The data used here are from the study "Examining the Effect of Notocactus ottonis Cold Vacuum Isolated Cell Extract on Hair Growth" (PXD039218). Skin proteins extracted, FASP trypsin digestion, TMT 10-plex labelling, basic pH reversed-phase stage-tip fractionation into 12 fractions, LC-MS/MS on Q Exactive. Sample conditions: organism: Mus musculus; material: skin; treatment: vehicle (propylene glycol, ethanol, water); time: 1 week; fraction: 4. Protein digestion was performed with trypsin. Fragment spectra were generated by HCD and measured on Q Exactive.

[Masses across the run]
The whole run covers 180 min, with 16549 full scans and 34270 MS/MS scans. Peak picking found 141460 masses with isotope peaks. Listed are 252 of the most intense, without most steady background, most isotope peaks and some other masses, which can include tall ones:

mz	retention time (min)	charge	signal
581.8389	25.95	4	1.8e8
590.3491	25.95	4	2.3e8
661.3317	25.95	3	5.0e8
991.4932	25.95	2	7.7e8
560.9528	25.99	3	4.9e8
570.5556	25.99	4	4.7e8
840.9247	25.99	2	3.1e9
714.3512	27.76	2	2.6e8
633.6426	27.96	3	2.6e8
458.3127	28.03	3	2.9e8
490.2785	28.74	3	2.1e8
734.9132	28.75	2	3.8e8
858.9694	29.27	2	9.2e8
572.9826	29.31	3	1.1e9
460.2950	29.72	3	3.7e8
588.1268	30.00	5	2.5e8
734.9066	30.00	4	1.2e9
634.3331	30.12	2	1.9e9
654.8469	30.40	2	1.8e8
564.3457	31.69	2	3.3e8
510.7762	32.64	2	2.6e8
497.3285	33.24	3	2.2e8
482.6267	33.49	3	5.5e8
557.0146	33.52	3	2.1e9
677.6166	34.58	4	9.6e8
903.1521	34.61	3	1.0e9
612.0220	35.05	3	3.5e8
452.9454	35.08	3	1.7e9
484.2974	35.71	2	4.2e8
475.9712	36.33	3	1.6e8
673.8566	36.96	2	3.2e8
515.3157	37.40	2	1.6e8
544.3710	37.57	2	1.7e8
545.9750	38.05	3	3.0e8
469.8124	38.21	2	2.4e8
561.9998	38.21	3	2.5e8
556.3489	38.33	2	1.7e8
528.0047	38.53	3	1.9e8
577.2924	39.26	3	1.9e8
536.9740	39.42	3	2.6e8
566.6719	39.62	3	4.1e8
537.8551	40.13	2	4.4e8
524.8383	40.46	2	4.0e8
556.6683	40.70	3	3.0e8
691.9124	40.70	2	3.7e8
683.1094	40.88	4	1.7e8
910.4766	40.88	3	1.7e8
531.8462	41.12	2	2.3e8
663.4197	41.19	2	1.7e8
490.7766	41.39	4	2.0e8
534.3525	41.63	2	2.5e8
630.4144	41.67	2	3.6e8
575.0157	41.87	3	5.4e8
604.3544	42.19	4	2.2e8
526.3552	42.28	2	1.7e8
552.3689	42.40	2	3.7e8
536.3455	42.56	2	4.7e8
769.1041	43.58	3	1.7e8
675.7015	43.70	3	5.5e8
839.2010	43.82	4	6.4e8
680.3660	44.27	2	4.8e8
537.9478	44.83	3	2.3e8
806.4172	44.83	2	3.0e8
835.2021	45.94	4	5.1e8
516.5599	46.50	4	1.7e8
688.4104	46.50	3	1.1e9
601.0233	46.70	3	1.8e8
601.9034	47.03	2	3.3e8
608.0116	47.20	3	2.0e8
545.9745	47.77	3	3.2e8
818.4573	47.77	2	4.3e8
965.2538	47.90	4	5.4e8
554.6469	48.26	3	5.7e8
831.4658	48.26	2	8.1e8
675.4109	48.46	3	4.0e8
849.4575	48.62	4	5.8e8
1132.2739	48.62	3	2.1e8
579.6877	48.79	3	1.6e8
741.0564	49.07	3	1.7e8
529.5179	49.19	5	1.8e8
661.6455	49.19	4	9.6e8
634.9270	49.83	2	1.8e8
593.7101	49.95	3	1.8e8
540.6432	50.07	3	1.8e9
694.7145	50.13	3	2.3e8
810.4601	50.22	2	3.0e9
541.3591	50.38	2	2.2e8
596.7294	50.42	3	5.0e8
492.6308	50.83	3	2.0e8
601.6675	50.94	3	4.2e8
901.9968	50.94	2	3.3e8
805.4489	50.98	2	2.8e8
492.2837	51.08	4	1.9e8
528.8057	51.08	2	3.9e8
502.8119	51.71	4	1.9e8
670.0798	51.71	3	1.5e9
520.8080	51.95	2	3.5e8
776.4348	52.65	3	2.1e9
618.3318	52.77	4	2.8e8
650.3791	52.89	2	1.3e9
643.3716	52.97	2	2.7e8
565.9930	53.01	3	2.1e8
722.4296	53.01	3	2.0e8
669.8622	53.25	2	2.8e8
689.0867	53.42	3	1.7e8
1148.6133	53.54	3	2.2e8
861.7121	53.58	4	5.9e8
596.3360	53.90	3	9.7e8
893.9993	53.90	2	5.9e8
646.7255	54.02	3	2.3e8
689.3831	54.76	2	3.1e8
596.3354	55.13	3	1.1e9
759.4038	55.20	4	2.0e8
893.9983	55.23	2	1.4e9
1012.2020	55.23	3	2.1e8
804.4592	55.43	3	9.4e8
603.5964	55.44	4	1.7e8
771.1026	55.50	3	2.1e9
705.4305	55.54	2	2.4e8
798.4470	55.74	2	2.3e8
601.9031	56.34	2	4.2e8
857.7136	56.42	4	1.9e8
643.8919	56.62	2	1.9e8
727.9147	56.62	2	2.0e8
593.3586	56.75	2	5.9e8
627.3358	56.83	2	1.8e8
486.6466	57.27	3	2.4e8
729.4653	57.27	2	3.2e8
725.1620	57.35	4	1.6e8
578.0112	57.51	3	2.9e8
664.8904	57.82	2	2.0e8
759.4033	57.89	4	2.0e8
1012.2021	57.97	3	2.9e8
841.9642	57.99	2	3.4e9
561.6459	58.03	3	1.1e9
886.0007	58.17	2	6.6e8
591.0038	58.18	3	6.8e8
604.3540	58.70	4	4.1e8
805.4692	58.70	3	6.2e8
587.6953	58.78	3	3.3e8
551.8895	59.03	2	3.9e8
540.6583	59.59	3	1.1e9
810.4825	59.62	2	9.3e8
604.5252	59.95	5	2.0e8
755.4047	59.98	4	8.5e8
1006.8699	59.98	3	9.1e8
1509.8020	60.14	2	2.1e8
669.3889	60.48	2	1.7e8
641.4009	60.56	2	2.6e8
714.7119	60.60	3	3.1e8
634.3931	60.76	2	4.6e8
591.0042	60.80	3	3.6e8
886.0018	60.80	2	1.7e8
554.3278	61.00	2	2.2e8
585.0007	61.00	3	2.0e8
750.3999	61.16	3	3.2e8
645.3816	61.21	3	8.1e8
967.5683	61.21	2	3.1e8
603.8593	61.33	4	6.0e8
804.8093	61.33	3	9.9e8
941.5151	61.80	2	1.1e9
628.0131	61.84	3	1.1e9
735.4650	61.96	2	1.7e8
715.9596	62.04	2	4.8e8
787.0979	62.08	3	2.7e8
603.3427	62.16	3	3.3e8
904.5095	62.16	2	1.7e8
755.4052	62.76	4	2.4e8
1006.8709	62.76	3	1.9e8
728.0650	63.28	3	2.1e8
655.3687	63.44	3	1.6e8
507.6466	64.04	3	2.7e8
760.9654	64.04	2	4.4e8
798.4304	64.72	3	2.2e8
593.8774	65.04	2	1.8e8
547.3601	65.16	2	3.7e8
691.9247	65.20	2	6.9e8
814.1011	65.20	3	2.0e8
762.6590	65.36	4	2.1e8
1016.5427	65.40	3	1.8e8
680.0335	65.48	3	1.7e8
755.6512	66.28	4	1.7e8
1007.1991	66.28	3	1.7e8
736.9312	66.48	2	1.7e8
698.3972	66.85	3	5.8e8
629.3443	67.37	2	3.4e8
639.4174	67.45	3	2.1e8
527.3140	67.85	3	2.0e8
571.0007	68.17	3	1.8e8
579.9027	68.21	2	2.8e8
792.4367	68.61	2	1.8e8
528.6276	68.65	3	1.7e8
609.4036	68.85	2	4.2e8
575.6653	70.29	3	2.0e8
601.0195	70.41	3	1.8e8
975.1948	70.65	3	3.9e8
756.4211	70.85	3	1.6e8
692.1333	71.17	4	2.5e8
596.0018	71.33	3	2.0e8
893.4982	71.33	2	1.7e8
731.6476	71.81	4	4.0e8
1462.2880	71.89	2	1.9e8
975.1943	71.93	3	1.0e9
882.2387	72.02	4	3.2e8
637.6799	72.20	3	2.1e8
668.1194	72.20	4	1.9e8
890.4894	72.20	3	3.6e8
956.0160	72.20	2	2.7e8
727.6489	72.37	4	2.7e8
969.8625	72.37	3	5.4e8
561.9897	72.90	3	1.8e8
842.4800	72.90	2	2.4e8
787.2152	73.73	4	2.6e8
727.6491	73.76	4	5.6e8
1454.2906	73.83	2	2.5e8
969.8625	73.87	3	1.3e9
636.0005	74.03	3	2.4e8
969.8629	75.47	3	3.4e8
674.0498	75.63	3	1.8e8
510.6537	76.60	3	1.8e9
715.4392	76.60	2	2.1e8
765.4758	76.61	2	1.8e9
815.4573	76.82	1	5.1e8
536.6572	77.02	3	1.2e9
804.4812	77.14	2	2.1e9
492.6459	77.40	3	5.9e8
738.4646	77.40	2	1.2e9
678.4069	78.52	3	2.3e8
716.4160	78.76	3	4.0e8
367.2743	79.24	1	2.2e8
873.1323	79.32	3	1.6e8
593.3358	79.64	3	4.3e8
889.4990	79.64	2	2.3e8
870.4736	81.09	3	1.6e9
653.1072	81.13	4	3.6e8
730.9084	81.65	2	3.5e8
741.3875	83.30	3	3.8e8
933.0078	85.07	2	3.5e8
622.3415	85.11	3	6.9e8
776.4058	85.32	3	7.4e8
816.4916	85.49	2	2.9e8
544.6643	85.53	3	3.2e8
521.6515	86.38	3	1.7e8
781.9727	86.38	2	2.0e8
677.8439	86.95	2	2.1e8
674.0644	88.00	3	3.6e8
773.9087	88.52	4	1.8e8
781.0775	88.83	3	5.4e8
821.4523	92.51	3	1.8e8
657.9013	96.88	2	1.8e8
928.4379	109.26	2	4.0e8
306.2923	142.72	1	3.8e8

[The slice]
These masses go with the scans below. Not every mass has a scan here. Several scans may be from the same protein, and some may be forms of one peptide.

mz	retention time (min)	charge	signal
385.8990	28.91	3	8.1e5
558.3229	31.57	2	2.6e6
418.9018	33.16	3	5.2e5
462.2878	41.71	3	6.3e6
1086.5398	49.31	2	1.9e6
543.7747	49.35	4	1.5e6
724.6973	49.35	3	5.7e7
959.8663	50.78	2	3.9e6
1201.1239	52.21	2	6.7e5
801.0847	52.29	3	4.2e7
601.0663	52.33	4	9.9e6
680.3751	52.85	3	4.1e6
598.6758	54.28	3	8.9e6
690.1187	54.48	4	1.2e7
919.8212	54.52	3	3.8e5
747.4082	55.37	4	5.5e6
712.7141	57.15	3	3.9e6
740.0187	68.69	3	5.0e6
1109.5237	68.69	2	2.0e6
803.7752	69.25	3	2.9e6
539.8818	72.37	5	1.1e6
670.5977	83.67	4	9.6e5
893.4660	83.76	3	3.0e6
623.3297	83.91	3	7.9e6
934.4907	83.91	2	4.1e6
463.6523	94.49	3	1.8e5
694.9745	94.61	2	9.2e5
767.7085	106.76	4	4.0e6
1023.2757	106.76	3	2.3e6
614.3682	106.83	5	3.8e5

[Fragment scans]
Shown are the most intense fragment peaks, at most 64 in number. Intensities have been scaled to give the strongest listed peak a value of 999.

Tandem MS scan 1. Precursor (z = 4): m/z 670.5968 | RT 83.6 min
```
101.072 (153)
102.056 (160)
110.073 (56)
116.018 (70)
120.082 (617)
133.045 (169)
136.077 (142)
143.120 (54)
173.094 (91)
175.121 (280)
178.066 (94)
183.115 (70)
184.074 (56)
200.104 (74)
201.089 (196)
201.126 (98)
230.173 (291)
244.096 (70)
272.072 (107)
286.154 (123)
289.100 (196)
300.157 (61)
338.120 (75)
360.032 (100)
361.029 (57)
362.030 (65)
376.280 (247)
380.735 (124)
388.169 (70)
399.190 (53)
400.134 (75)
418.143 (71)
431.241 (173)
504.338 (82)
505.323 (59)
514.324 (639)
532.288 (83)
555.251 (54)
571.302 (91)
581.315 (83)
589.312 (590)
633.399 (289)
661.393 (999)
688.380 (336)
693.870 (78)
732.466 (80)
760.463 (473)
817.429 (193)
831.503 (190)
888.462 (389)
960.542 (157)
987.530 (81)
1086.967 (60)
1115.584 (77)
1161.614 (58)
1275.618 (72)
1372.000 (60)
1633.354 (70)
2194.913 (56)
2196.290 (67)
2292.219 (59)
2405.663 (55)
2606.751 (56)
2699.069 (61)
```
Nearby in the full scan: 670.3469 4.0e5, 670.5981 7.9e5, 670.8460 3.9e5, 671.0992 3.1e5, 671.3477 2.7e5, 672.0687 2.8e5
Assignments: Q immonium at 101.072; E immonium at 102.056; F immonium at 120.082; C(cam) immonium at 133.045; internal AE-28 at 173.094; y1 at 175.121; internal SL-18 at 183.115; internal AQ at 200.104; internal AE at 201.089; internal SL at 201.126; cleaved tag at 230.173; internal EN at 244.096; y2-17 at 286.154; internal C(cam)Q at 289.100; internal VAE at 300.157; internal C(cam)QV at 388.169; internal EC(cam)Q-18 at 400.134; internal EC(cam)Q at 418.143; y4 at 431.241; b3 at 514.324; y5 at 532.288; y6-18 at 571.302; y6 at 589.312; a4 at 633.399; b4 at 661.393; y7 at 688.380; a5 at 732.466; b5 at 760.463; y8 at 817.429; b6 at 831.503; y9 at 888.462; b7 at 960.542; y10 at 987.530; y11 at 1115.584; b9 at 1161.614; y12 at 1275.618
Peptide call: (tmt)-LGNFVAENSLEC(cam)QVAEVGTGAQR picked at isotope +1
Estimated confidence: 99%
Runners-up: none
From: Sialidase-2 (Neu2, Q9JMH3, Mus musculus)

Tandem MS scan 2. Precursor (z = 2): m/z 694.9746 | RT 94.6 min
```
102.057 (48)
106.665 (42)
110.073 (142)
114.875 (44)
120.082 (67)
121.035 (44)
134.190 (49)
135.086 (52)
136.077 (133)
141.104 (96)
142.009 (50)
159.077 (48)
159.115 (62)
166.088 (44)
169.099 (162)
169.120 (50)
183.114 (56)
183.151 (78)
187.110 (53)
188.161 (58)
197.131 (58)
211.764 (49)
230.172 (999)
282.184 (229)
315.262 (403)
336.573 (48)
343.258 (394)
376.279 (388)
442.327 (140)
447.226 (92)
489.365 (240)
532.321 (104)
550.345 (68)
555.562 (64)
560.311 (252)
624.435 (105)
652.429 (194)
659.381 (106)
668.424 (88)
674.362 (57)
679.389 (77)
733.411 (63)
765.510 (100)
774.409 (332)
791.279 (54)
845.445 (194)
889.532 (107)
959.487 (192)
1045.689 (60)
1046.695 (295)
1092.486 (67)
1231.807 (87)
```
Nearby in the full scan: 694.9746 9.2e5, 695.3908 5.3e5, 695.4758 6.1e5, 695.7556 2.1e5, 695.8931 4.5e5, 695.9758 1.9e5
Assignments: Y immonium at 136.077; cleaved tag at 230.172; internal PAL at 282.184; a1 at 315.262; b1 at 343.258; y1 at 376.279; y2 at 489.365; b4 at 624.435; y3 at 652.429; y4 at 765.510; y7 at 1046.695
Peptide call: (tmt)-IPALLYLK(tmt)
Estimated confidence: 98%
Runners-up: none
From: Sialidase-2 (Neu2, Q9JMH3, Mus musculus)

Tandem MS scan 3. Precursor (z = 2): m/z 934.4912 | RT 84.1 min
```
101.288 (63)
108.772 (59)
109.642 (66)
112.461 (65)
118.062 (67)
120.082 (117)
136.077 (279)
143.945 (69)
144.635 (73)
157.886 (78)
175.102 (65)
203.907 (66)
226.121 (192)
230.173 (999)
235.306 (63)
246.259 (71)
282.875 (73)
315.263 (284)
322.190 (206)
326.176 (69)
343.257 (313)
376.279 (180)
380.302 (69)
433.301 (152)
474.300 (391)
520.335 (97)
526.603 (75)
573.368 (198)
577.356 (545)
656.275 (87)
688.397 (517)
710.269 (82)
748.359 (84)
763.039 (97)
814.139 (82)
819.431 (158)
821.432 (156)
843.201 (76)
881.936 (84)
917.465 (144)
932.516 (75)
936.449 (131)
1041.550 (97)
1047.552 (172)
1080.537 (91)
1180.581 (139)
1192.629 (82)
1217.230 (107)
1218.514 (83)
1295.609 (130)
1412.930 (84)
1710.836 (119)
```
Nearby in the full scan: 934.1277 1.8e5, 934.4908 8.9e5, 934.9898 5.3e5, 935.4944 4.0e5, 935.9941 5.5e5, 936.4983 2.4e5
Assignments: cleaved tag at 230.173; a1 at 315.263; b1 at 343.257; y1 at 376.279; y2 at 433.301; b2 at 474.300; y3 at 520.335; b3 at 573.368; y4 at 577.356; b4 at 688.397; b5 at 819.431; y6 at 821.432; b6 at 932.516; y7 at 936.449; b7 at 1047.552; y9 at 1180.581; y10 at 1295.609
Peptide call: (tmt)-IMVDMLDEDGSGK(tmt)
Estimated confidence: 99%
Runners-up: none
From: Calpain-2 catalytic subunit (Capn2, O08529, Mus musculus)

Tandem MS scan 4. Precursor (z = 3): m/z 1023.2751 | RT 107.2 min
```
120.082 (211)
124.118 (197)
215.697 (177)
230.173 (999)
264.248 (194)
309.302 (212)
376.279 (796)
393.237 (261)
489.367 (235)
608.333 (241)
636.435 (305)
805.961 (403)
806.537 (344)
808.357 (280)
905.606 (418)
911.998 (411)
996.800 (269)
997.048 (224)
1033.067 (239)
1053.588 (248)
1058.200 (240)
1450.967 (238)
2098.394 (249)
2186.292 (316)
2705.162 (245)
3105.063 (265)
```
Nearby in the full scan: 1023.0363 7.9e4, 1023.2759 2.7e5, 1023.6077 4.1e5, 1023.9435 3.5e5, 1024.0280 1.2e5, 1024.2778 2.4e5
Assignments: F immonium at 120.082; cleaved tag at 230.173; y1 at 376.279; b1 at 393.237; y2 at 489.367; b3 at 608.333; y3 at 636.435; b10(2+) at 805.961; y5 at 806.537; y6 at 905.606; b12(2+) at 911.998; b14(2+) at 997.048
Peptide call: (tmt)-YNTFGEALK(tmt)QPDGIAVVGIFLK(tmt)
Estimated confidence: 90%
Runners-up: none
From: Carbonic anhydrase 3 (Ca3, P16015, Mus musculus)

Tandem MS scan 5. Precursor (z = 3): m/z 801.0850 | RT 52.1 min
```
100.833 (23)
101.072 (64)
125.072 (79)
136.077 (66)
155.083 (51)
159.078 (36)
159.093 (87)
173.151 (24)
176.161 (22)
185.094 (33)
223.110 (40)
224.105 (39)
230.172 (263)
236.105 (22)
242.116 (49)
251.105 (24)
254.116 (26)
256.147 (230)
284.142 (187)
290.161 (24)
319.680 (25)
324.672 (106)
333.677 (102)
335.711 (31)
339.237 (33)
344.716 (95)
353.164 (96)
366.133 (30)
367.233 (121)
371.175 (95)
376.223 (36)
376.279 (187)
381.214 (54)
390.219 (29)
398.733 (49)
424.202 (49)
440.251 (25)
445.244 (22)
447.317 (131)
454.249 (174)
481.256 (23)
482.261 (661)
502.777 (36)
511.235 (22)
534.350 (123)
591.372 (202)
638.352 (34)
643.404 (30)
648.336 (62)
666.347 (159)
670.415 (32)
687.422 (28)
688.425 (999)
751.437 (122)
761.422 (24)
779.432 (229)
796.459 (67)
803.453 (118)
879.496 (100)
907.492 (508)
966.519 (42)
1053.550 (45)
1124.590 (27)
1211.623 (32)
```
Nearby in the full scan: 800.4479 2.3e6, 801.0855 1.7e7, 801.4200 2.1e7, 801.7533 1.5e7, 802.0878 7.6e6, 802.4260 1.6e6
Assignments: Q immonium at 101.072; Y immonium at 136.077; internal PG at 155.083; internal SA at 159.078; W immonium at 159.093; internal PS at 185.094; internal SY-28 at 223.110; internal PGS-18 at 224.105; cleaved tag at 230.172; internal PGS at 242.116; internal SY at 251.105; internal PW-28 at 256.147; internal PW at 284.142; b3(2+) at 290.161; b4-18(2+) at 324.672; b4(2+) at 333.677; y5-18(2+) at 335.711; a1 at 339.237; y5(2+) at 344.716; internal PWS-18 at 353.164; internal SYD at 366.133; b1 at 367.233; internal PWS at 371.175; y1 at 376.279; b5-18(2+) at 381.214; b5(2+) at 390.219; b6-18(2+) at 445.244; y2 at 447.317; b6(2+) at 454.249; b2 at 482.261; b7(2+) at 502.777; y3 at 534.350; y4 at 591.372; a4 at 638.352; b4-18 at 648.336; b4 at 666.347; y5-18 at 670.415; y5 at 688.425; a5 at 751.437; b5-18 at 761.422; b5 at 779.432; y6 at 803.453; a6 at 879.496; b6 at 907.492; y7 at 966.519; y8 at 1053.550; y9 at 1124.590; y10 at 1211.623
Peptide call: (tmt)-HDPSLQPWSASYDPGSAK(tmt)
Estimated confidence: 99%
Runners-up: none
From: Carbonic anhydrase 3 (Ca3, P16015, Mus musculus)

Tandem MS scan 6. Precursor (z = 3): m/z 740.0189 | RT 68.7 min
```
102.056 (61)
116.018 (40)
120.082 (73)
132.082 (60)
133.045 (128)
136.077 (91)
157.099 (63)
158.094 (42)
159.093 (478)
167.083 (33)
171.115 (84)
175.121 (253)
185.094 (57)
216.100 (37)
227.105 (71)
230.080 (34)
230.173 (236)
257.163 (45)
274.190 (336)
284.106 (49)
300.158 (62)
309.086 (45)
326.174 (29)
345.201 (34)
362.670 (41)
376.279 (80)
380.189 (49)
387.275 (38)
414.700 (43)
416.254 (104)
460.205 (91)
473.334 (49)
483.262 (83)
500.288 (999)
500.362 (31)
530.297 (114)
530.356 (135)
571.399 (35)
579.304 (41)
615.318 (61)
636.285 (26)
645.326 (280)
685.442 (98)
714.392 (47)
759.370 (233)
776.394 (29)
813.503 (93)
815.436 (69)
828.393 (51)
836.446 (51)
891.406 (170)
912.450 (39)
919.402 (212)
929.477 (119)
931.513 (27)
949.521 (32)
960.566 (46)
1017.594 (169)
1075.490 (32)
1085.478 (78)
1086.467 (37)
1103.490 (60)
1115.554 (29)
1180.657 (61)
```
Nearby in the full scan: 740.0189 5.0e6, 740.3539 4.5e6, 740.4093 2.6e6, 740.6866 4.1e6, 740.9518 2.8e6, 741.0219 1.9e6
Assignments: E immonium at 102.056; C(cam) immonium at 133.045; internal PS-28 at 157.099; y1-17 at 158.094; W immonium at 159.093; internal PS-18 at 167.083; y1 at 175.121; internal PS at 185.094; internal NT at 216.100; internal PE at 227.105; internal ND at 230.080; cleaved tag at 230.173; y2-17 at 257.163; y2 at 274.190; internal PEV at 326.174; b1 at 416.254; y4-17 at 483.262; y4 at 500.288; b2 at 530.297; y5 at 615.318; b3 at 645.326; y6 at 714.392; b4 at 759.370; y7 at 815.436; a5 at 891.406; y8-17 at 912.450; b5 at 919.402; y8 at 929.477; a7 at 1075.490; b7-18 at 1085.478; b7-17 at 1086.467; b7 at 1103.490; y9 at 1115.554
Peptide call: (tmt)-WNDNC(cam)PSWNTVDPEVR
Estimated confidence: 99%
Runners-up: none
From: Calpain-2 catalytic subunit (Capn2, O08529, Mus musculus)

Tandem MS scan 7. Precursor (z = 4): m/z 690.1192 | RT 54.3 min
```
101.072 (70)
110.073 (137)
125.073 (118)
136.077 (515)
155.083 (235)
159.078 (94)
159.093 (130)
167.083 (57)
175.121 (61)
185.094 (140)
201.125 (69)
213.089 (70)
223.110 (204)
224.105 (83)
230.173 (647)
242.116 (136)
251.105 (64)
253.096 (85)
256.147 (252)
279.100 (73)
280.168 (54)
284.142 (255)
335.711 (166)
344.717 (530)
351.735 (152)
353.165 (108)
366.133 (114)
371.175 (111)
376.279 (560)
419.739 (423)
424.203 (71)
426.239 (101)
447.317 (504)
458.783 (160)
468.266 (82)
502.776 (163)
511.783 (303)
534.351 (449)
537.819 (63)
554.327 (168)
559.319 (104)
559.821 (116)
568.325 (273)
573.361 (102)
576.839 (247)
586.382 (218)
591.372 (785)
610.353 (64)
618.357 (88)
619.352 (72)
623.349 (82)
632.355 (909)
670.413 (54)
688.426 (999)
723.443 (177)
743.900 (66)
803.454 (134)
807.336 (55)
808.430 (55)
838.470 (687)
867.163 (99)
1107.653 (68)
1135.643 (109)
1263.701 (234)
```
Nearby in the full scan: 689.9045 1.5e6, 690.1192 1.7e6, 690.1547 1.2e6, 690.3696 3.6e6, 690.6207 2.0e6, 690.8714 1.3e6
Against scan 5, the neutral mass is about 356.21 Da heavier. The peaks in common include that scan's y1, y2, y3, y4, y5, y5(2+) and y6. Shifted by that mass, divided by the ion's charge: that scan's b1 to 723.443 (b4 here), b2 to 838.470 (b5 here), b3(2+) to 468.266 (b6(2+) here), b4(2+) to 511.783 (b7(2+) here), b5 to 1135.643 (b8 here).
Assignments: Q immonium at 101.072; H immonium at 110.073; Y immonium at 136.077; internal PG at 155.083; internal SA at 159.078; W immonium at 159.093; internal PS-18 at 167.083; internal PS at 185.094; a2 at 201.125; internal DP at 213.089; internal SY-28 at 223.110; internal PGS-18 at 224.105; cleaved tag at 230.173; internal PGS at 242.116; internal SY at 251.105; internal HD at 253.096; internal PW-28 at 256.147; internal YD at 279.100; internal PW at 284.142; y5-18(2+) at 335.711; y5(2+) at 344.717; internal PWS-18 at 353.165; internal SYD at 366.133; internal PWS at 371.175; y1 at 376.279; b5(2+) at 419.739; internal PSLQ at 426.239; y2 at 447.317; b6(2+) at 468.266; b7-18(2+) at 502.776; b7(2+) at 511.783; y3 at 534.351; b8-18(2+) at 559.319; b8-18(2+) isotope at 559.821; b8(2+) at 568.325; y4-18 at 573.361; b3 at 586.382; y4 at 591.372; internal K(tmt)HD at 610.353; b9-18(2+) at 623.349; b9(2+) at 632.355; y5-18 at 670.413; y5 at 688.426; b4 at 723.443; y6 at 803.454; b12-18(2+) at 808.430; b5 at 838.470; a8 at 1107.653; b8 at 1135.643; b9 at 1263.701
Peptide call: DIK(tmt)HDPSLQPWSASYDPGSAK(tmt)
Estimated confidence: 99%
Runners-up: none
From: Carbonic anhydrase 3 (Ca3, P16015, Mus musculus)

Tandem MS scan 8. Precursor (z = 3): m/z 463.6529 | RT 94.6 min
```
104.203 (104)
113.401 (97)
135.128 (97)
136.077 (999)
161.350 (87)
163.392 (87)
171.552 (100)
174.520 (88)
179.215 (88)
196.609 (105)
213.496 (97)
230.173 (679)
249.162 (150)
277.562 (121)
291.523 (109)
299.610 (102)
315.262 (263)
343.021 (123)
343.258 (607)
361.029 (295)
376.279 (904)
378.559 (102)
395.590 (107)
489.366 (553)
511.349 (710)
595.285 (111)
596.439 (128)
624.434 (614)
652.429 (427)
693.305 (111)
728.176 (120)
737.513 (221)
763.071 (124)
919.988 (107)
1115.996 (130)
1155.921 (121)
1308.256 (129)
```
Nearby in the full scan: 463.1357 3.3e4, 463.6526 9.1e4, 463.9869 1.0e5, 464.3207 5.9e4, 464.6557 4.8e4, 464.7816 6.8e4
The same neutral mass as scan 2, at another charge and at about the same time. The peaks in common include that scan's b1, b4, y1, y2 and y3.
Assignments: Y immonium at 136.077; cleaved tag at 230.173; a1 at 315.262; b1 at 343.258; y1 at 376.279; y2 at 489.366; b3 at 511.349; a4 at 596.439; b4 at 624.434; y3 at 652.429; b5 at 737.513
Peptide call: (tmt)-IPALLYLK(tmt)
Estimated confidence: 99%
Runners-up: none
From: Sialidase-2 (Neu2, Q9JMH3, Mus musculus)

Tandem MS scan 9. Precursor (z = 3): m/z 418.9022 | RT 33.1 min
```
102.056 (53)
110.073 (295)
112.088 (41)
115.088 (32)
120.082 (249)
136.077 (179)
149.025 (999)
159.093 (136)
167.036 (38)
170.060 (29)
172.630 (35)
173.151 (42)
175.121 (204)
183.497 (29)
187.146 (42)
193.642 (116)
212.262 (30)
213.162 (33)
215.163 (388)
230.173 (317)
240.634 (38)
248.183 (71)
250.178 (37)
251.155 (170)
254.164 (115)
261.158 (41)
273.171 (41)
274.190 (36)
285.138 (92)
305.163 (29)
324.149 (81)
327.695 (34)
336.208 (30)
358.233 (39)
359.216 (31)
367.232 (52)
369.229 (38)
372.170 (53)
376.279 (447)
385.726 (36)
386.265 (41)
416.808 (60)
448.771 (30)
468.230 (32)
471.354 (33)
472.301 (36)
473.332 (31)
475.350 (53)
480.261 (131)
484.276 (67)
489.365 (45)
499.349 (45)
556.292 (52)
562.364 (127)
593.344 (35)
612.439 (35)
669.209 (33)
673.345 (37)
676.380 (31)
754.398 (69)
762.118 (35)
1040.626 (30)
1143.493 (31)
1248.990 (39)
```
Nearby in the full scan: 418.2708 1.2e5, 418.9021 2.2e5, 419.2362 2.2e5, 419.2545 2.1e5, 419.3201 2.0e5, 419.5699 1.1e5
Assignments: R-17 immonium at 112.088; F immonium at 120.082; Y immonium at 136.077; y1 at 175.121; b1(2+) at 193.642; cleaved tag at 230.173; b2(2+) at 251.155; y2-17 at 305.163; b5(2+) at 385.726; y3-17 at 468.230; b2-17 at 484.276; y4 at 556.292; y6 at 754.398
Peptide call: (tmt)-RDPTAYFR
Estimated confidence: 95%
Runners-up: none
From: Isoform 2 of Transmembrane protein 254 (Tmem254, P0DN89-2, Mus musculus)

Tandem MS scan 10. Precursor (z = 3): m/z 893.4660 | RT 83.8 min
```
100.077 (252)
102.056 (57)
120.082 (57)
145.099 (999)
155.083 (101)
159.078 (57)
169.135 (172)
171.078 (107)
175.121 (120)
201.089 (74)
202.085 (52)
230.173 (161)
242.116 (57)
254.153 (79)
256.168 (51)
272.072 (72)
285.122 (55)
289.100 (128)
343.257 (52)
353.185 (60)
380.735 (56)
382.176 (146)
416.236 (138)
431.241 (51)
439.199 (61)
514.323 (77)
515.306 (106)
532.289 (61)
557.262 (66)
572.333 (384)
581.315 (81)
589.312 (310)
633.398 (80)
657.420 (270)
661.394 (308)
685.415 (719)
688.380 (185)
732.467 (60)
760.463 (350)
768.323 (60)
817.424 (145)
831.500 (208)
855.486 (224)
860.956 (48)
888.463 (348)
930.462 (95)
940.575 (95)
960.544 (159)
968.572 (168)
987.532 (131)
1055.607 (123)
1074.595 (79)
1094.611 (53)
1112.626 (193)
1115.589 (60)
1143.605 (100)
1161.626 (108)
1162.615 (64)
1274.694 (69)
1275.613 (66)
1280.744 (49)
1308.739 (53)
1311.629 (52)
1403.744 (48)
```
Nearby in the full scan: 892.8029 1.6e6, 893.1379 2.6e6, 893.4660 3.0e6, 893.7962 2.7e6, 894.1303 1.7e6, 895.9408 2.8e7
Assignments: E immonium at 102.056; F immonium at 120.082; y1 at 175.121; cleaved tag at 230.173; b1 at 343.257; y4 at 431.241; b3 at 514.323; y5 at 532.289; y6 at 589.312; a4 at 633.398; b4 at 661.394; y7 at 688.380; a5 at 732.467; b5 at 760.463; y8 at 817.424; b6 at 831.500; y9 at 888.463; b7 at 960.544; y10 at 987.532; b8 at 1074.595; y11 at 1115.589; b9-18 at 1143.605; b9 at 1161.626; b10 at 1274.694; y12 at 1275.613; b11 at 1403.744
Peptide call: (tmt)-LGNFVAENSLEC(cam)QVAEVGTGAQR
Estimated confidence: 90%
Runners-up: none
From: Sialidase-2 (Neu2, Q9JMH3, Mus musculus)

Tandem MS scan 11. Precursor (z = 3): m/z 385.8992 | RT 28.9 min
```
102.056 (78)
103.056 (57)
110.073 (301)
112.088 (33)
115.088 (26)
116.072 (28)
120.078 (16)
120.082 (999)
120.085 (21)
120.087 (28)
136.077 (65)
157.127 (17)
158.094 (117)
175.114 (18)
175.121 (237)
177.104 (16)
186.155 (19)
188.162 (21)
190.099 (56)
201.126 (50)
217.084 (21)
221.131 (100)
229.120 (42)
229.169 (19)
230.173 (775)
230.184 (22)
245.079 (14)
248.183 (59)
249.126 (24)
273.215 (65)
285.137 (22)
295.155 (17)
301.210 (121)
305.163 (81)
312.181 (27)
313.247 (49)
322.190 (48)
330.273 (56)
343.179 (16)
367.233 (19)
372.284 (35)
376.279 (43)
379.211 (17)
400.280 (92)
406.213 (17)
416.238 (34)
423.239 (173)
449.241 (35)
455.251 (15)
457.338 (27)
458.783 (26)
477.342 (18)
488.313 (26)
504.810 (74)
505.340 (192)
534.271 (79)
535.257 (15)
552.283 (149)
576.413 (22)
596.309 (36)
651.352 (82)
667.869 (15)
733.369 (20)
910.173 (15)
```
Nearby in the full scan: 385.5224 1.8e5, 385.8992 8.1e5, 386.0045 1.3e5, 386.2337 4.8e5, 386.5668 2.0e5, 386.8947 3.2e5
Assignments: E immonium at 102.056; R-17 immonium at 112.088; F immonium at 120.082; y1-17 at 158.094; y1 at 175.121; internal VE-28 at 201.126; internal TF-28 at 221.131; internal VE at 229.120; cleaved tag at 230.173; internal TF at 249.126; y2-17 at 305.163; y2 at 322.190; b4(2+) at 367.233; y3-17 at 406.213; y3 at 423.239; internal K(tmt)V at 457.338; a2 at 477.342; b2-17 at 488.313; y6(2+) at 504.810; b2 at 505.340; y4-18 at 534.271; y4-17 at 535.257; y4 at 552.283; a3 at 576.413; y5 at 651.352
Peptide call: FK(tmt)VETFR
Estimated confidence: 99%
Runners-up: none
From: Phosphatidylethanolamine-binding protein 1 (Pebp1, P70296, Mus musculus)

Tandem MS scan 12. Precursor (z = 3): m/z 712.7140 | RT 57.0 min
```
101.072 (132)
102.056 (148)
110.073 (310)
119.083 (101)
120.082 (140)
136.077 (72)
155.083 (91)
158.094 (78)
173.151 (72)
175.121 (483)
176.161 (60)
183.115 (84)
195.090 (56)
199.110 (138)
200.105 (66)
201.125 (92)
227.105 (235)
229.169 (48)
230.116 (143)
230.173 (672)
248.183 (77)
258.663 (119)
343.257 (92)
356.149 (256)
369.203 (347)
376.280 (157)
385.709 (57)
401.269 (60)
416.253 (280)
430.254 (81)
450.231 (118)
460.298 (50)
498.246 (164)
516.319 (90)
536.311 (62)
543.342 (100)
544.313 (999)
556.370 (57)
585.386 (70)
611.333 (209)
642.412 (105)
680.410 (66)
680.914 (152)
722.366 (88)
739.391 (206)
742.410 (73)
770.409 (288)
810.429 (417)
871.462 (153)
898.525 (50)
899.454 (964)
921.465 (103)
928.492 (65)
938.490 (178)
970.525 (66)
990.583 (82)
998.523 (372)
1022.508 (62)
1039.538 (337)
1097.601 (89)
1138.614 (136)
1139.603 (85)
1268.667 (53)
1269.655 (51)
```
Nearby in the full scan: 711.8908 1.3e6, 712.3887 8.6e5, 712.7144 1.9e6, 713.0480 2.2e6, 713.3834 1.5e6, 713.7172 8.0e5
Assignments: Q immonium at 101.072; E immonium at 102.056; H immonium at 110.073; y1-17 at 158.094; y1 at 175.121; internal VT-18 at 183.115; internal GH at 195.090; internal PE-28 at 199.110; internal QA at 200.105; internal VT at 201.125; internal PE at 227.105; internal TQ at 230.116; cleaved tag at 230.173; internal PEE at 356.149; y3 at 369.203; b1 at 416.253; y4 at 498.246; a2 at 516.319; b2 at 544.313; y5 at 611.333; y6-17 at 722.366; y6 at 739.391; b4 at 770.409; y7 at 810.429; a5 at 871.462; b5 at 899.454; y8-17 at 921.465; y8 at 938.490; a6 at 970.525; b6 at 998.523; y9-17 at 1022.508; y9 at 1039.538; b7 at 1097.601; y10 at 1138.614
Peptide call: (tmt)-WQPEEVVTQAQLEGHR
Estimated confidence: 99%
Runners-up: none
From: Sialidase-2 (Neu2, Q9JMH3, Mus musculus)

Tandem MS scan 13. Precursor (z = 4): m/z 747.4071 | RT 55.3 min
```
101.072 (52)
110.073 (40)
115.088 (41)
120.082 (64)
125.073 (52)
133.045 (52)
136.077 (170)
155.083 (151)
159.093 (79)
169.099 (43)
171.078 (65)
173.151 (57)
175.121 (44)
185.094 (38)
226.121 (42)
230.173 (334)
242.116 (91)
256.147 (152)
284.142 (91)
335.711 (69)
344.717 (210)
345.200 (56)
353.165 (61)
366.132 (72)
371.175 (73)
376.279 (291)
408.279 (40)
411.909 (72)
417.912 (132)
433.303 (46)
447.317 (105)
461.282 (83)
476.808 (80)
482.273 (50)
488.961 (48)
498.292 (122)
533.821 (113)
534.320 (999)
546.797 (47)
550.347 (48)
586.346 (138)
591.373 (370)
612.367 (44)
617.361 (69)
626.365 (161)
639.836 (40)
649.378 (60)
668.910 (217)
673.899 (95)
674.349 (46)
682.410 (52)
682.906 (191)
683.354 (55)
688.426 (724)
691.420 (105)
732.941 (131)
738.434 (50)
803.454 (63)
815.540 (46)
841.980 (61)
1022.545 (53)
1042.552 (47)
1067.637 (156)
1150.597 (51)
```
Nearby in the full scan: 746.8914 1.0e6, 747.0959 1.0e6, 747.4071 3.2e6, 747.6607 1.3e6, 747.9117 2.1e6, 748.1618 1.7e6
Against scan 7, this peptide measures about 229.15 Da heavier. Recurring here: scan 7's y1, y2, y4, y5, y5(2+) and y6. Moved by the same mass, divided by the ion's charge: scan 7's b3 to 815.540, b5 to 1067.637, b5(2+) to 534.320, b7(2+) to 626.365, b8(2+) to 682.906.
Assignments: Q immonium at 101.072; H immonium at 110.073; Y immonium at 136.077; internal PG at 155.083; W immonium at 159.093; internal PS at 185.094; internal QP at 226.121; cleaved tag at 230.173; internal PGS at 242.116; internal PW-28 at 256.147; internal PW at 284.142; y5-18(2+) at 335.711; y5(2+) at 344.717; b1 at 345.200; internal PWS-18 at 353.165; internal SYD at 366.132; internal PWS at 371.175; y1 at 376.279; b3(2+) at 408.279; b7(3+) at 417.912; y2 at 447.317; b4(2+) at 476.808; b9(3+) at 498.292; b5(2+) at 534.320; y4 at 591.373; b7-18(2+) at 617.361; b7(2+) at 626.365; b8-18(2+) at 673.899; b8(2+) at 682.906; y5 at 688.426; y6 at 803.454; b3 at 815.540; b5 at 1067.637
Peptide call: (tmt)-DIK(tmt)HDPSLQPWSASYDPGSAK(tmt)
Estimated confidence: 99%
Runners-up: none
From: Carbonic anhydrase 3 (Ca3, P16015, Mus musculus)

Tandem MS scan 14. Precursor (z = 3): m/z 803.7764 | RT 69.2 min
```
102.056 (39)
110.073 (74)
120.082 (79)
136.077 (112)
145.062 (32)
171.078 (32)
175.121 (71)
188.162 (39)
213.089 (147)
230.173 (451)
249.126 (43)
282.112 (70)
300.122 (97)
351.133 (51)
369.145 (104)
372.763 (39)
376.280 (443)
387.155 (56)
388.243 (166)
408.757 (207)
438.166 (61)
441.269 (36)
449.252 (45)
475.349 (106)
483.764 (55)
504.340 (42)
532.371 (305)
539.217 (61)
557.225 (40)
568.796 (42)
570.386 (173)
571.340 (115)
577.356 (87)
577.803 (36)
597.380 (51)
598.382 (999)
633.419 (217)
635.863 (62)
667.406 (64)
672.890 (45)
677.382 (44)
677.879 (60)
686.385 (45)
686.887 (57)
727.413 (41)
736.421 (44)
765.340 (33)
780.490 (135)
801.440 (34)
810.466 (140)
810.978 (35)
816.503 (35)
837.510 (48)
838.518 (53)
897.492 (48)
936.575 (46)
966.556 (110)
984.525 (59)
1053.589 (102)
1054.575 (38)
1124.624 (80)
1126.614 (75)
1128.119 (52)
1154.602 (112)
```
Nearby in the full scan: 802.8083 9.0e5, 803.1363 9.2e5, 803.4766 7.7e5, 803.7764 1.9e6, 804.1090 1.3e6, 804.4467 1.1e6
Assignments: E immonium at 102.056; F immonium at 120.082; internal SG at 145.062; internal PD at 213.089; cleaved tag at 230.173; internal FT at 249.126; internal PDS-18 at 282.112; internal PDS at 300.122; y1 at 376.280; internal PDSS at 387.155; b2 at 388.243; y2 at 475.349; y3 at 532.371; a4 at 570.386; b4 at 598.382; y4 at 633.419; y5 at 780.490; b6 at 810.466; b7 at 897.492; y7 at 966.556; b8 at 984.525; y8 at 1053.589; y9 at 1124.624; b10-18 at 1154.602
Peptide call: (tmt)-GTPIPDSSSTLASGEFTGVK(tmt)
Estimated confidence: 99%
Runners-up: none
From: Epidermal growth factor receptor substrate 15-like 1 (Eps15l1, Q60902, Mus musculus)

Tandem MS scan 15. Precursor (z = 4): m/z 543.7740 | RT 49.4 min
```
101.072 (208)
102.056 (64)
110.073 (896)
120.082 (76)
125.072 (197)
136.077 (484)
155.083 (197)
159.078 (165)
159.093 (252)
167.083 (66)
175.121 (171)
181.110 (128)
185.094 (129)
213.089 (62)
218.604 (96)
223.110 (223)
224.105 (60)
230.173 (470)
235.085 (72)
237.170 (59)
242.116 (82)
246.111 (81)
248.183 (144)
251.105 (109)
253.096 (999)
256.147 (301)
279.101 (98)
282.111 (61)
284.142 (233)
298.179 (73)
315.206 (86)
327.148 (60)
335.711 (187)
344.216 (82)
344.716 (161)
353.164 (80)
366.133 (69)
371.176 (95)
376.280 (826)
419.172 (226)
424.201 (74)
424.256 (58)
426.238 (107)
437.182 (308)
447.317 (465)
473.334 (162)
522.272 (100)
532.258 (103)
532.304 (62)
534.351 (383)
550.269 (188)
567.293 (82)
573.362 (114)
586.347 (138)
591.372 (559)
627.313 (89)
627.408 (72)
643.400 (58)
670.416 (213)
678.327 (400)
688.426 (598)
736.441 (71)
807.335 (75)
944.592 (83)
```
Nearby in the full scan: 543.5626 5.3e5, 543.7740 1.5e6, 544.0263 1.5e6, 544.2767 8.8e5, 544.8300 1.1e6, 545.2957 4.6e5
Against scan 5, this peptide measures about 229.17 Da lighter. The peaks in common include scan 5's y1, y2, y3, y4, y5 and y5(2+). Moved by the same mass: that scan's b2 to 253.096, b4 to 437.182, b5 to 550.269, b6 to 678.327.
Assignments: Q immonium at 101.072; H immonium at 110.073; Y immonium at 136.077; internal PG at 155.083; internal SA at 159.078; W immonium at 159.093; internal PS-18 at 167.083; internal PS at 185.094; internal DP at 213.089; internal SY-28 at 223.110; internal PGS-18 at 224.105; cleaved tag at 230.173; b2-18 at 235.085; internal PGS at 242.116; internal SAS at 246.111; internal SY at 251.105; b2 at 253.096; internal PW-28 at 256.147; internal YD at 279.101; internal PW at 284.142; internal PSL at 298.179; y5-18(2+) at 335.711; y5(2+) at 344.716; internal PWS-18 at 353.164; internal SYD at 366.133; internal PWS at 371.176; y1 at 376.280; b4-18 at 419.172; internal PSLQ at 426.238; b4 at 437.182; y2 at 447.317; a5 at 522.272; b5-18 at 532.258; y3 at 534.351; b5 at 550.269; y4-18 at 573.362; y4 at 591.372; y5-18 at 670.416; b6 at 678.327; y5 at 688.426
Peptide call: HDPSLQPWSASYDPGSAK(tmt)
Estimated confidence: 99%
Runners-up: none
From: Carbonic anhydrase 3 (Ca3, P16015, Mus musculus)

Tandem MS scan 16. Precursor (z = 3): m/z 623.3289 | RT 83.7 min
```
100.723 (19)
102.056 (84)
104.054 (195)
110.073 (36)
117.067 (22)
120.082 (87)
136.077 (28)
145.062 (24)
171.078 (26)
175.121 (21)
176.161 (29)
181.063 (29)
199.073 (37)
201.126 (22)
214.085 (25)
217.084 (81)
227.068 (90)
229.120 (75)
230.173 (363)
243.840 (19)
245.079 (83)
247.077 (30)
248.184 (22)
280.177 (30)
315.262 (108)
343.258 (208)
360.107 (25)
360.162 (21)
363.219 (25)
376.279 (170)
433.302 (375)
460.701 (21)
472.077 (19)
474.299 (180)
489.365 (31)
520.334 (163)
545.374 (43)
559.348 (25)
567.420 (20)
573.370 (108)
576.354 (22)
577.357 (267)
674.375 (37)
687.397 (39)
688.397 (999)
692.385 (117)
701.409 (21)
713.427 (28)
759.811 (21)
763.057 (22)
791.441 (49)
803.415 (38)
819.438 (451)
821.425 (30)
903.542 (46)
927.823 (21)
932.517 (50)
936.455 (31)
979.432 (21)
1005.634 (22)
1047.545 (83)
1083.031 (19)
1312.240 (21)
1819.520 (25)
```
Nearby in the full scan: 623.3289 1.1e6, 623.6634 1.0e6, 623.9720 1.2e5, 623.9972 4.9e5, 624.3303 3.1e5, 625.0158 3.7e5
Same neutral mass as scan 3, in a different charge state and at about the same time. The peaks in common include scan 3's b6, b7, y1, y2, y3, y4, y6 and y7.
Assignments: E immonium at 102.056; M immonium at 104.054; internal GS-28 at 117.067; internal GS at 145.062; internal LD-28 at 201.126; internal DE-28 at 217.084; internal DE-18 at 227.068; internal LD at 229.120; cleaved tag at 230.173; internal DE at 245.079; internal DM at 247.077; y4-18(2+) at 280.177; a1 at 315.262; b1 at 343.258; internal DED at 360.107; internal DML at 360.162; y1 at 376.279; y2 at 433.302; b2 at 474.299; y3 at 520.334; a3 at 545.374; y4-18 at 559.348; b3 at 573.370; y4 at 577.357; y5-18 at 674.375; b4 at 688.397; y5 at 692.385; a5 at 791.441; y6-18 at 803.415; b5 at 819.438; y6 at 821.425; b6 at 932.517; y7 at 936.455; b7 at 1047.545
Peptide call: (tmt)-IMVDMLDEDGSGK(tmt)
Estimated confidence: 99%
Runners-up: none
From: Calpain-2 catalytic subunit (Capn2, O08529, Mus musculus)

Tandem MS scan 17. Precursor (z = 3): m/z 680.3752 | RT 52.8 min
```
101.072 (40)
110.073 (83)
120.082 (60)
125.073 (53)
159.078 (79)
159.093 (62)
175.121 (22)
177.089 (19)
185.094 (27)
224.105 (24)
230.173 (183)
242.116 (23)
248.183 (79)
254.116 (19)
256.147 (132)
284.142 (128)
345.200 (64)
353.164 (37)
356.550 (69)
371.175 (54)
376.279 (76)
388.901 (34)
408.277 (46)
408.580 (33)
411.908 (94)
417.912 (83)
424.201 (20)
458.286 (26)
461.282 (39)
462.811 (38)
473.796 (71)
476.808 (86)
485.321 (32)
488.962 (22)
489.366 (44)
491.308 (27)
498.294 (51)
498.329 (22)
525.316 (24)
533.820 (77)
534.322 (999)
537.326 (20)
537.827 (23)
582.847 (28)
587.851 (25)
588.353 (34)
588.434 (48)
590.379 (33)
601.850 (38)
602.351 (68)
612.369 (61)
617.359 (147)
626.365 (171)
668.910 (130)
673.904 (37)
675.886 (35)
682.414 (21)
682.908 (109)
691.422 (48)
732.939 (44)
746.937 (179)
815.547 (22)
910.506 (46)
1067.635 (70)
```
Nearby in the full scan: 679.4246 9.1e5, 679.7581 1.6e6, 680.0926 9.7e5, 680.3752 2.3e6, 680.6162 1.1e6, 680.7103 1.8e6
Compared with scan 13, this peptide measures about 947.50 Da lighter. Shared peaks include that scan's b1, b3, b3(2+), b4(2+), b5, b5(2+), b7(2+) and b8(2+).
Assignments: Q immonium at 101.072; H immonium at 110.073; y2-18 at 159.078; W immonium at 159.093; y2 at 177.089; internal PS at 185.094; cleaved tag at 230.173; internal PW-28 at 256.147; internal PW at 284.142; b1 at 345.200; internal PWS-18 at 353.164; internal PWS at 371.175; b3(2+) at 408.277; b2 at 458.286; b4(2+) at 476.808; b5-18(2+) at 525.316; b5(2+) at 534.322; b6(2+) at 582.847; b7-18(2+) at 617.359; b7(2+) at 626.365; b8-18(2+) at 673.904; b8(2+) at 682.908; b9(2+) at 746.937; b3 at 815.547; b5 at 1067.635
Peptide call: (tmt)-DIK(tmt)HDPSLQPWSAS
Estimated confidence: 99%
Runners-up: none
From: Carbonic anhydrase 3 (Ca3, P16015, Mus musculus)

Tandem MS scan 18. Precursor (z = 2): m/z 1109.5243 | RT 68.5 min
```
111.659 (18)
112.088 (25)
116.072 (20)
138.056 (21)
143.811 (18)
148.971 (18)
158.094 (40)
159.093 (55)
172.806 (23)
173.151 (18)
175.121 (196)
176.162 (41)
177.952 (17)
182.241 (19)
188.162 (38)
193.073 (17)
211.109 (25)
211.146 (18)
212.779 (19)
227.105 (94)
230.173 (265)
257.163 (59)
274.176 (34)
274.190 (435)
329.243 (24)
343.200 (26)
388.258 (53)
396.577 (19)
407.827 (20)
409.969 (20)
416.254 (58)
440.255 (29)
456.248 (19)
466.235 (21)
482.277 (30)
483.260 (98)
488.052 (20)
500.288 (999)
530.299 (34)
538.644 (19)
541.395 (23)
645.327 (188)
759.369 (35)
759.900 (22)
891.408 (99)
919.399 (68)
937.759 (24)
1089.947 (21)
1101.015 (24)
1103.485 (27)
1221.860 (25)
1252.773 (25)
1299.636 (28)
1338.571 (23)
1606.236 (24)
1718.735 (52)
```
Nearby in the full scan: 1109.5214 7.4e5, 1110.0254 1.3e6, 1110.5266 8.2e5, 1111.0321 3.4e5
Same neutral mass as scan 6, in a different charge state and at about the same time. The peaks in common include scan 6's b2, b3, b4, b5, b7, y1, y2 and y4.
Assignments: R-17 immonium at 112.088; y1-17 at 158.094; W immonium at 159.093; y1 at 175.121; internal PE at 227.105; cleaved tag at 230.173; y2-17 at 257.163; y2 at 274.190; a1 at 388.258; b1 at 416.254; y4-18 at 482.277; y4-17 at 483.260; y4 at 500.288; b2 at 530.299; b3 at 645.327; b4 at 759.369; a5 at 891.408; b5 at 919.399; parent-17(2+) at 1101.015; b7 at 1103.485; y11 at 1299.636
Peptide call: (tmt)-WNDNC(cam)PSWNTVDPEVR
Estimated confidence: 99%
Runners-up: none
From: Calpain-2 catalytic subunit (Capn2, O08529, Mus musculus)

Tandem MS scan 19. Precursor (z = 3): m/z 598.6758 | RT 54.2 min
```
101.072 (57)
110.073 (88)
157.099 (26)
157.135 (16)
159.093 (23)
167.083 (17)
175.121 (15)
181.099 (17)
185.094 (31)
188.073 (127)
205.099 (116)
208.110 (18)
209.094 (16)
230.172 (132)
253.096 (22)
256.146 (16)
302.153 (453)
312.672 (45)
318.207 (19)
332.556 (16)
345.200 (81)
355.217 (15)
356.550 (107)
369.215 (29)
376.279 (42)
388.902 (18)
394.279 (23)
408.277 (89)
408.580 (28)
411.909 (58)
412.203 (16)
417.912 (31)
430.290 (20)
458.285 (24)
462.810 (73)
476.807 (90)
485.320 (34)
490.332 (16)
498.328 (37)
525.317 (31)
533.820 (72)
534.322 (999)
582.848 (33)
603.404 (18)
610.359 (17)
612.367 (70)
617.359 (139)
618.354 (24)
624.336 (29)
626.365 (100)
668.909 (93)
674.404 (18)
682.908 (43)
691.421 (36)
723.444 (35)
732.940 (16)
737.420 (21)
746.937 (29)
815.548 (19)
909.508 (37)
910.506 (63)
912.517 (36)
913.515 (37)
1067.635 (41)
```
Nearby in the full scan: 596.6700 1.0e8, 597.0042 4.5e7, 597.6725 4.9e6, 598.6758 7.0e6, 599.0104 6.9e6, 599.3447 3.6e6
Relative to scan 17, this peptide measures about 245.10 Da lighter. The peaks in common include that scan's b3(2+), b4(2+), b5, b5(2+), b6(2+), b7(2+), b8(2+) and b9(2+).
Assignments: Q immonium at 101.072; H immonium at 110.073; internal PS-28 at 157.099; W immonium at 159.093; internal PS-18 at 167.083; internal PS at 185.094; y1 at 205.099; cleaved tag at 230.172; internal HD at 253.096; y2 at 302.153; b1 at 345.200; b3(2+) at 408.277; y3-18 at 412.203; a2 at 430.290; b2 at 458.285; b4(2+) at 476.807; b5-18(2+) at 525.317; b5(2+) at 534.322; b6(2+) at 582.848; internal K(tmt)HD at 610.359; b7-18(2+) at 617.359; b7(2+) at 626.365; b8(2+) at 682.908; internal IK(tmt)HD at 723.444; b9(2+) at 746.937; b3 at 815.548; b5 at 1067.635
Peptide call: (tmt)-DIK(tmt)HDPSLQPW
Estimated confidence: 99%
Runners-up: none
From: Carbonic anhydrase 3 (Ca3, P16015, Mus musculus)

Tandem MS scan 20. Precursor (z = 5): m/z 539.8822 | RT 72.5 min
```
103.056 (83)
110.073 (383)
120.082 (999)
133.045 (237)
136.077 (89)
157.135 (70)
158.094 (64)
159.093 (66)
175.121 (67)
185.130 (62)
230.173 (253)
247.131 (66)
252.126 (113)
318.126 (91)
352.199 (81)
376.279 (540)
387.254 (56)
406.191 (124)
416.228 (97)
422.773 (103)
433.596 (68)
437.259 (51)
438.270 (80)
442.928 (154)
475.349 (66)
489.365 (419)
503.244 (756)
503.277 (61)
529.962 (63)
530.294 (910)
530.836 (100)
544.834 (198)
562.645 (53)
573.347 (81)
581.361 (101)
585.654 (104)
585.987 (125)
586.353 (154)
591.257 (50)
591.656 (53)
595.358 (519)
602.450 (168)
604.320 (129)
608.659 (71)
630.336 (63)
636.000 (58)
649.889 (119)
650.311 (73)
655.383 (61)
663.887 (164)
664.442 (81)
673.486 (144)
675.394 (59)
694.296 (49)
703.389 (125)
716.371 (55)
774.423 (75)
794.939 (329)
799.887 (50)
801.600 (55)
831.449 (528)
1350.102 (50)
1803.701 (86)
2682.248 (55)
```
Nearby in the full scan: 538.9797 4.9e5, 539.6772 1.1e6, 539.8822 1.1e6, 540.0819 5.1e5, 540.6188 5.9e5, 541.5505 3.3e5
Assignments: H immonium at 110.073; F immonium at 120.082; C(cam) immonium at 133.045; y1-17 at 158.094; y1 at 175.121; cleaved tag at 230.173; y4(2+) at 252.126; y2-17 at 318.126; b3(2+) at 387.254; y3 at 406.191; b4(2+) at 422.773; b8(3+) at 442.928; y4 at 503.244; b10(3+) at 530.294; b6(2+) at 544.834; b11(3+) at 562.645; b7-18(2+) at 586.353; b12(3+) at 591.656; b7(2+) at 595.358; y5 at 650.311; b8(2+) at 663.887; b10(2+) at 794.939
Peptide call: (tmt)-GK(tmt)EAPFTHFDPSC(cam)LFPAC(cam)R
Estimated confidence: 99%
Runners-up: none
From: Carbonic anhydrase 3 (Ca3, P16015, Mus musculus)

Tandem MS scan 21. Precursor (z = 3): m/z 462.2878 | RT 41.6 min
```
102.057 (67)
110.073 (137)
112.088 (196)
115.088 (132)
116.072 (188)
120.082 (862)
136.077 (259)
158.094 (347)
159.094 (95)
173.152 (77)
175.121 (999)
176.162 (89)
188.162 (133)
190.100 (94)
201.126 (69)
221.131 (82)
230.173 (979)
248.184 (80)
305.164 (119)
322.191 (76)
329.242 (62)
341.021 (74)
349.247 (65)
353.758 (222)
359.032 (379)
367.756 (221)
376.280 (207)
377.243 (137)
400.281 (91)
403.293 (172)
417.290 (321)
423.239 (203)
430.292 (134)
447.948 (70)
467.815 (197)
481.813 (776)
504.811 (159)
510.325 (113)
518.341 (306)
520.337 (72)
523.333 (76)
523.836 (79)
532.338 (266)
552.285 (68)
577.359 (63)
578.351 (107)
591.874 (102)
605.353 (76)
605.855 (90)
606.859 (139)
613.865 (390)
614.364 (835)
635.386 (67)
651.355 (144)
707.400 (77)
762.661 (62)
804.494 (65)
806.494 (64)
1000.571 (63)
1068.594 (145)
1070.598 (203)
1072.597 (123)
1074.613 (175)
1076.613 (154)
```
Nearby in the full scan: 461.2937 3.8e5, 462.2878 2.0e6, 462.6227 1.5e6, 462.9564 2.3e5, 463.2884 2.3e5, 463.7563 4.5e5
Against scan 11, this peptide measures about 229.17 Da heavier. Recurring here: scan 11's y1, y2, y3, y4, y5 and y6(2+). Moved by the same mass, divided by the ion's charge: that scan's b4(2+) to 481.813.
Assignments: E immonium at 102.057; R-17 immonium at 112.088; F immonium at 120.082; y1-17 at 158.094; y1 at 175.121; cleaved tag at 230.173; y2-17 at 305.164; y2 at 322.191; a1 at 349.247; b2(2+) at 367.756; b1 at 377.243; b3(2+) at 417.290; y3 at 423.239; b4(2+) at 481.813; y6(2+) at 504.811; b5-18(2+) at 523.333; b5-18(2+) isotope at 523.836; b5(2+) at 532.338; y4 at 552.285; y5 at 651.355
Peptide call: (tmt)-FK(tmt)VETFR
Estimated confidence: 99%
Runners-up: none
From: Phosphatidylethanolamine-binding protein 1 (Pebp1, P70296, Mus musculus)

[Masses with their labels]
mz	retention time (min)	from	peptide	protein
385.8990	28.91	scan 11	FK(tmt)VETFR	Pebp1
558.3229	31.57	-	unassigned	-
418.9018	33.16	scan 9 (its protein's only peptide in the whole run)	(tmt)-RDPTAYFR	Tmem254 (rests on one peptide)
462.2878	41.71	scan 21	(tmt)-FK(tmt)VETFR	Pebp1
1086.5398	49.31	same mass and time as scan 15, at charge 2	HDPSLQPWSASYDPGSAK(tmt)	Ca3
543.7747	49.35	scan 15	HDPSLQPWSASYDPGSAK(tmt)	Ca3
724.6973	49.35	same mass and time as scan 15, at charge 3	HDPSLQPWSASYDPGSAK(tmt)	Ca3
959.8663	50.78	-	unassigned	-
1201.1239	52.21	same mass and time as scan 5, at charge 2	(tmt)-HDPSLQPWSASYDPGSAK(tmt)	Ca3
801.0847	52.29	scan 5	(tmt)-HDPSLQPWSASYDPGSAK(tmt)	Ca3
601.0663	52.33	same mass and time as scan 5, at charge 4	(tmt)-HDPSLQPWSASYDPGSAK(tmt)	Ca3
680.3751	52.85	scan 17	(tmt)-DIK(tmt)HDPSLQPWSAS	Ca3
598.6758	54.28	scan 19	(tmt)-DIK(tmt)HDPSLQPW	Ca3
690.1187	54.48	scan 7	DIK(tmt)HDPSLQPWSASYDPGSAK(tmt)	Ca3
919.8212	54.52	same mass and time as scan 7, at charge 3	DIK(tmt)HDPSLQPWSASYDPGSAK(tmt)	Ca3
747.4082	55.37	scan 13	(tmt)-DIK(tmt)HDPSLQPWSASYDPGSAK(tmt)	Ca3
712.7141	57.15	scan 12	(tmt)-WQPEEVVTQAQLEGHR	Neu2
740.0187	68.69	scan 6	(tmt)-WNDNC(cam)PSWNTVDPEVR	Capn2
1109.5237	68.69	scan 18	(tmt)-WNDNC(cam)PSWNTVDPEVR	Capn2
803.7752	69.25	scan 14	(tmt)-GTPIPDSSSTLASGEFTGVK(tmt)	Eps15l1
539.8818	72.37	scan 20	(tmt)-GK(tmt)EAPFTHFDPSC(cam)LFPAC(cam)R	Ca3
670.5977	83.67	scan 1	(tmt)-LGNFVAENSLEC(cam)QVAEVGTGAQR picked at isotope +1	Neu2
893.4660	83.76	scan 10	(tmt)-LGNFVAENSLEC(cam)QVAEVGTGAQR	Neu2
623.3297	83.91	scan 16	(tmt)-IMVDMLDEDGSGK(tmt)	Capn2
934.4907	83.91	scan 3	(tmt)-IMVDMLDEDGSGK(tmt)	Capn2
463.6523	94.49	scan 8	(tmt)-IPALLYLK(tmt)	Neu2
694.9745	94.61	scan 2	(tmt)-IPALLYLK(tmt)	Neu2
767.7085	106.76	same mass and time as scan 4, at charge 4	(tmt)-YNTFGEALK(tmt)QPDGIAVVGIFLK(tmt)	Ca3
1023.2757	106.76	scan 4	(tmt)-YNTFGEALK(tmt)QPDGIAVVGIFLK(tmt)	Ca3
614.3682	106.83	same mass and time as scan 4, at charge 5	(tmt)-YNTFGEALK(tmt)QPDGIAVVGIFLK(tmt)	Ca3

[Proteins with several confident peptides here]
- Scans 1, 2, 8, 10 and 12: 3 peptides of Sialidase-2 (Neu2, Q9JMH3, Mus musculus). These scans cover residues 22-29, 68-83 and 208-230 of its 379 residues.
- Scans 3, 6, 16 and 18: 2 peptides of Calpain-2 catalytic subunit (Capn2, O08529, Mus musculus). These scans cover residues 297-312 and 579-591 of its 700 residues.
- Scans 4, 5, 7, 13, 15, 17, 19 and 20: 6 peptides of Carbonic anhydrase 3 (Ca3, P16015, Mus musculus). These scans cover residues 37-57, 127-148 and 170-188 of its 260 residues.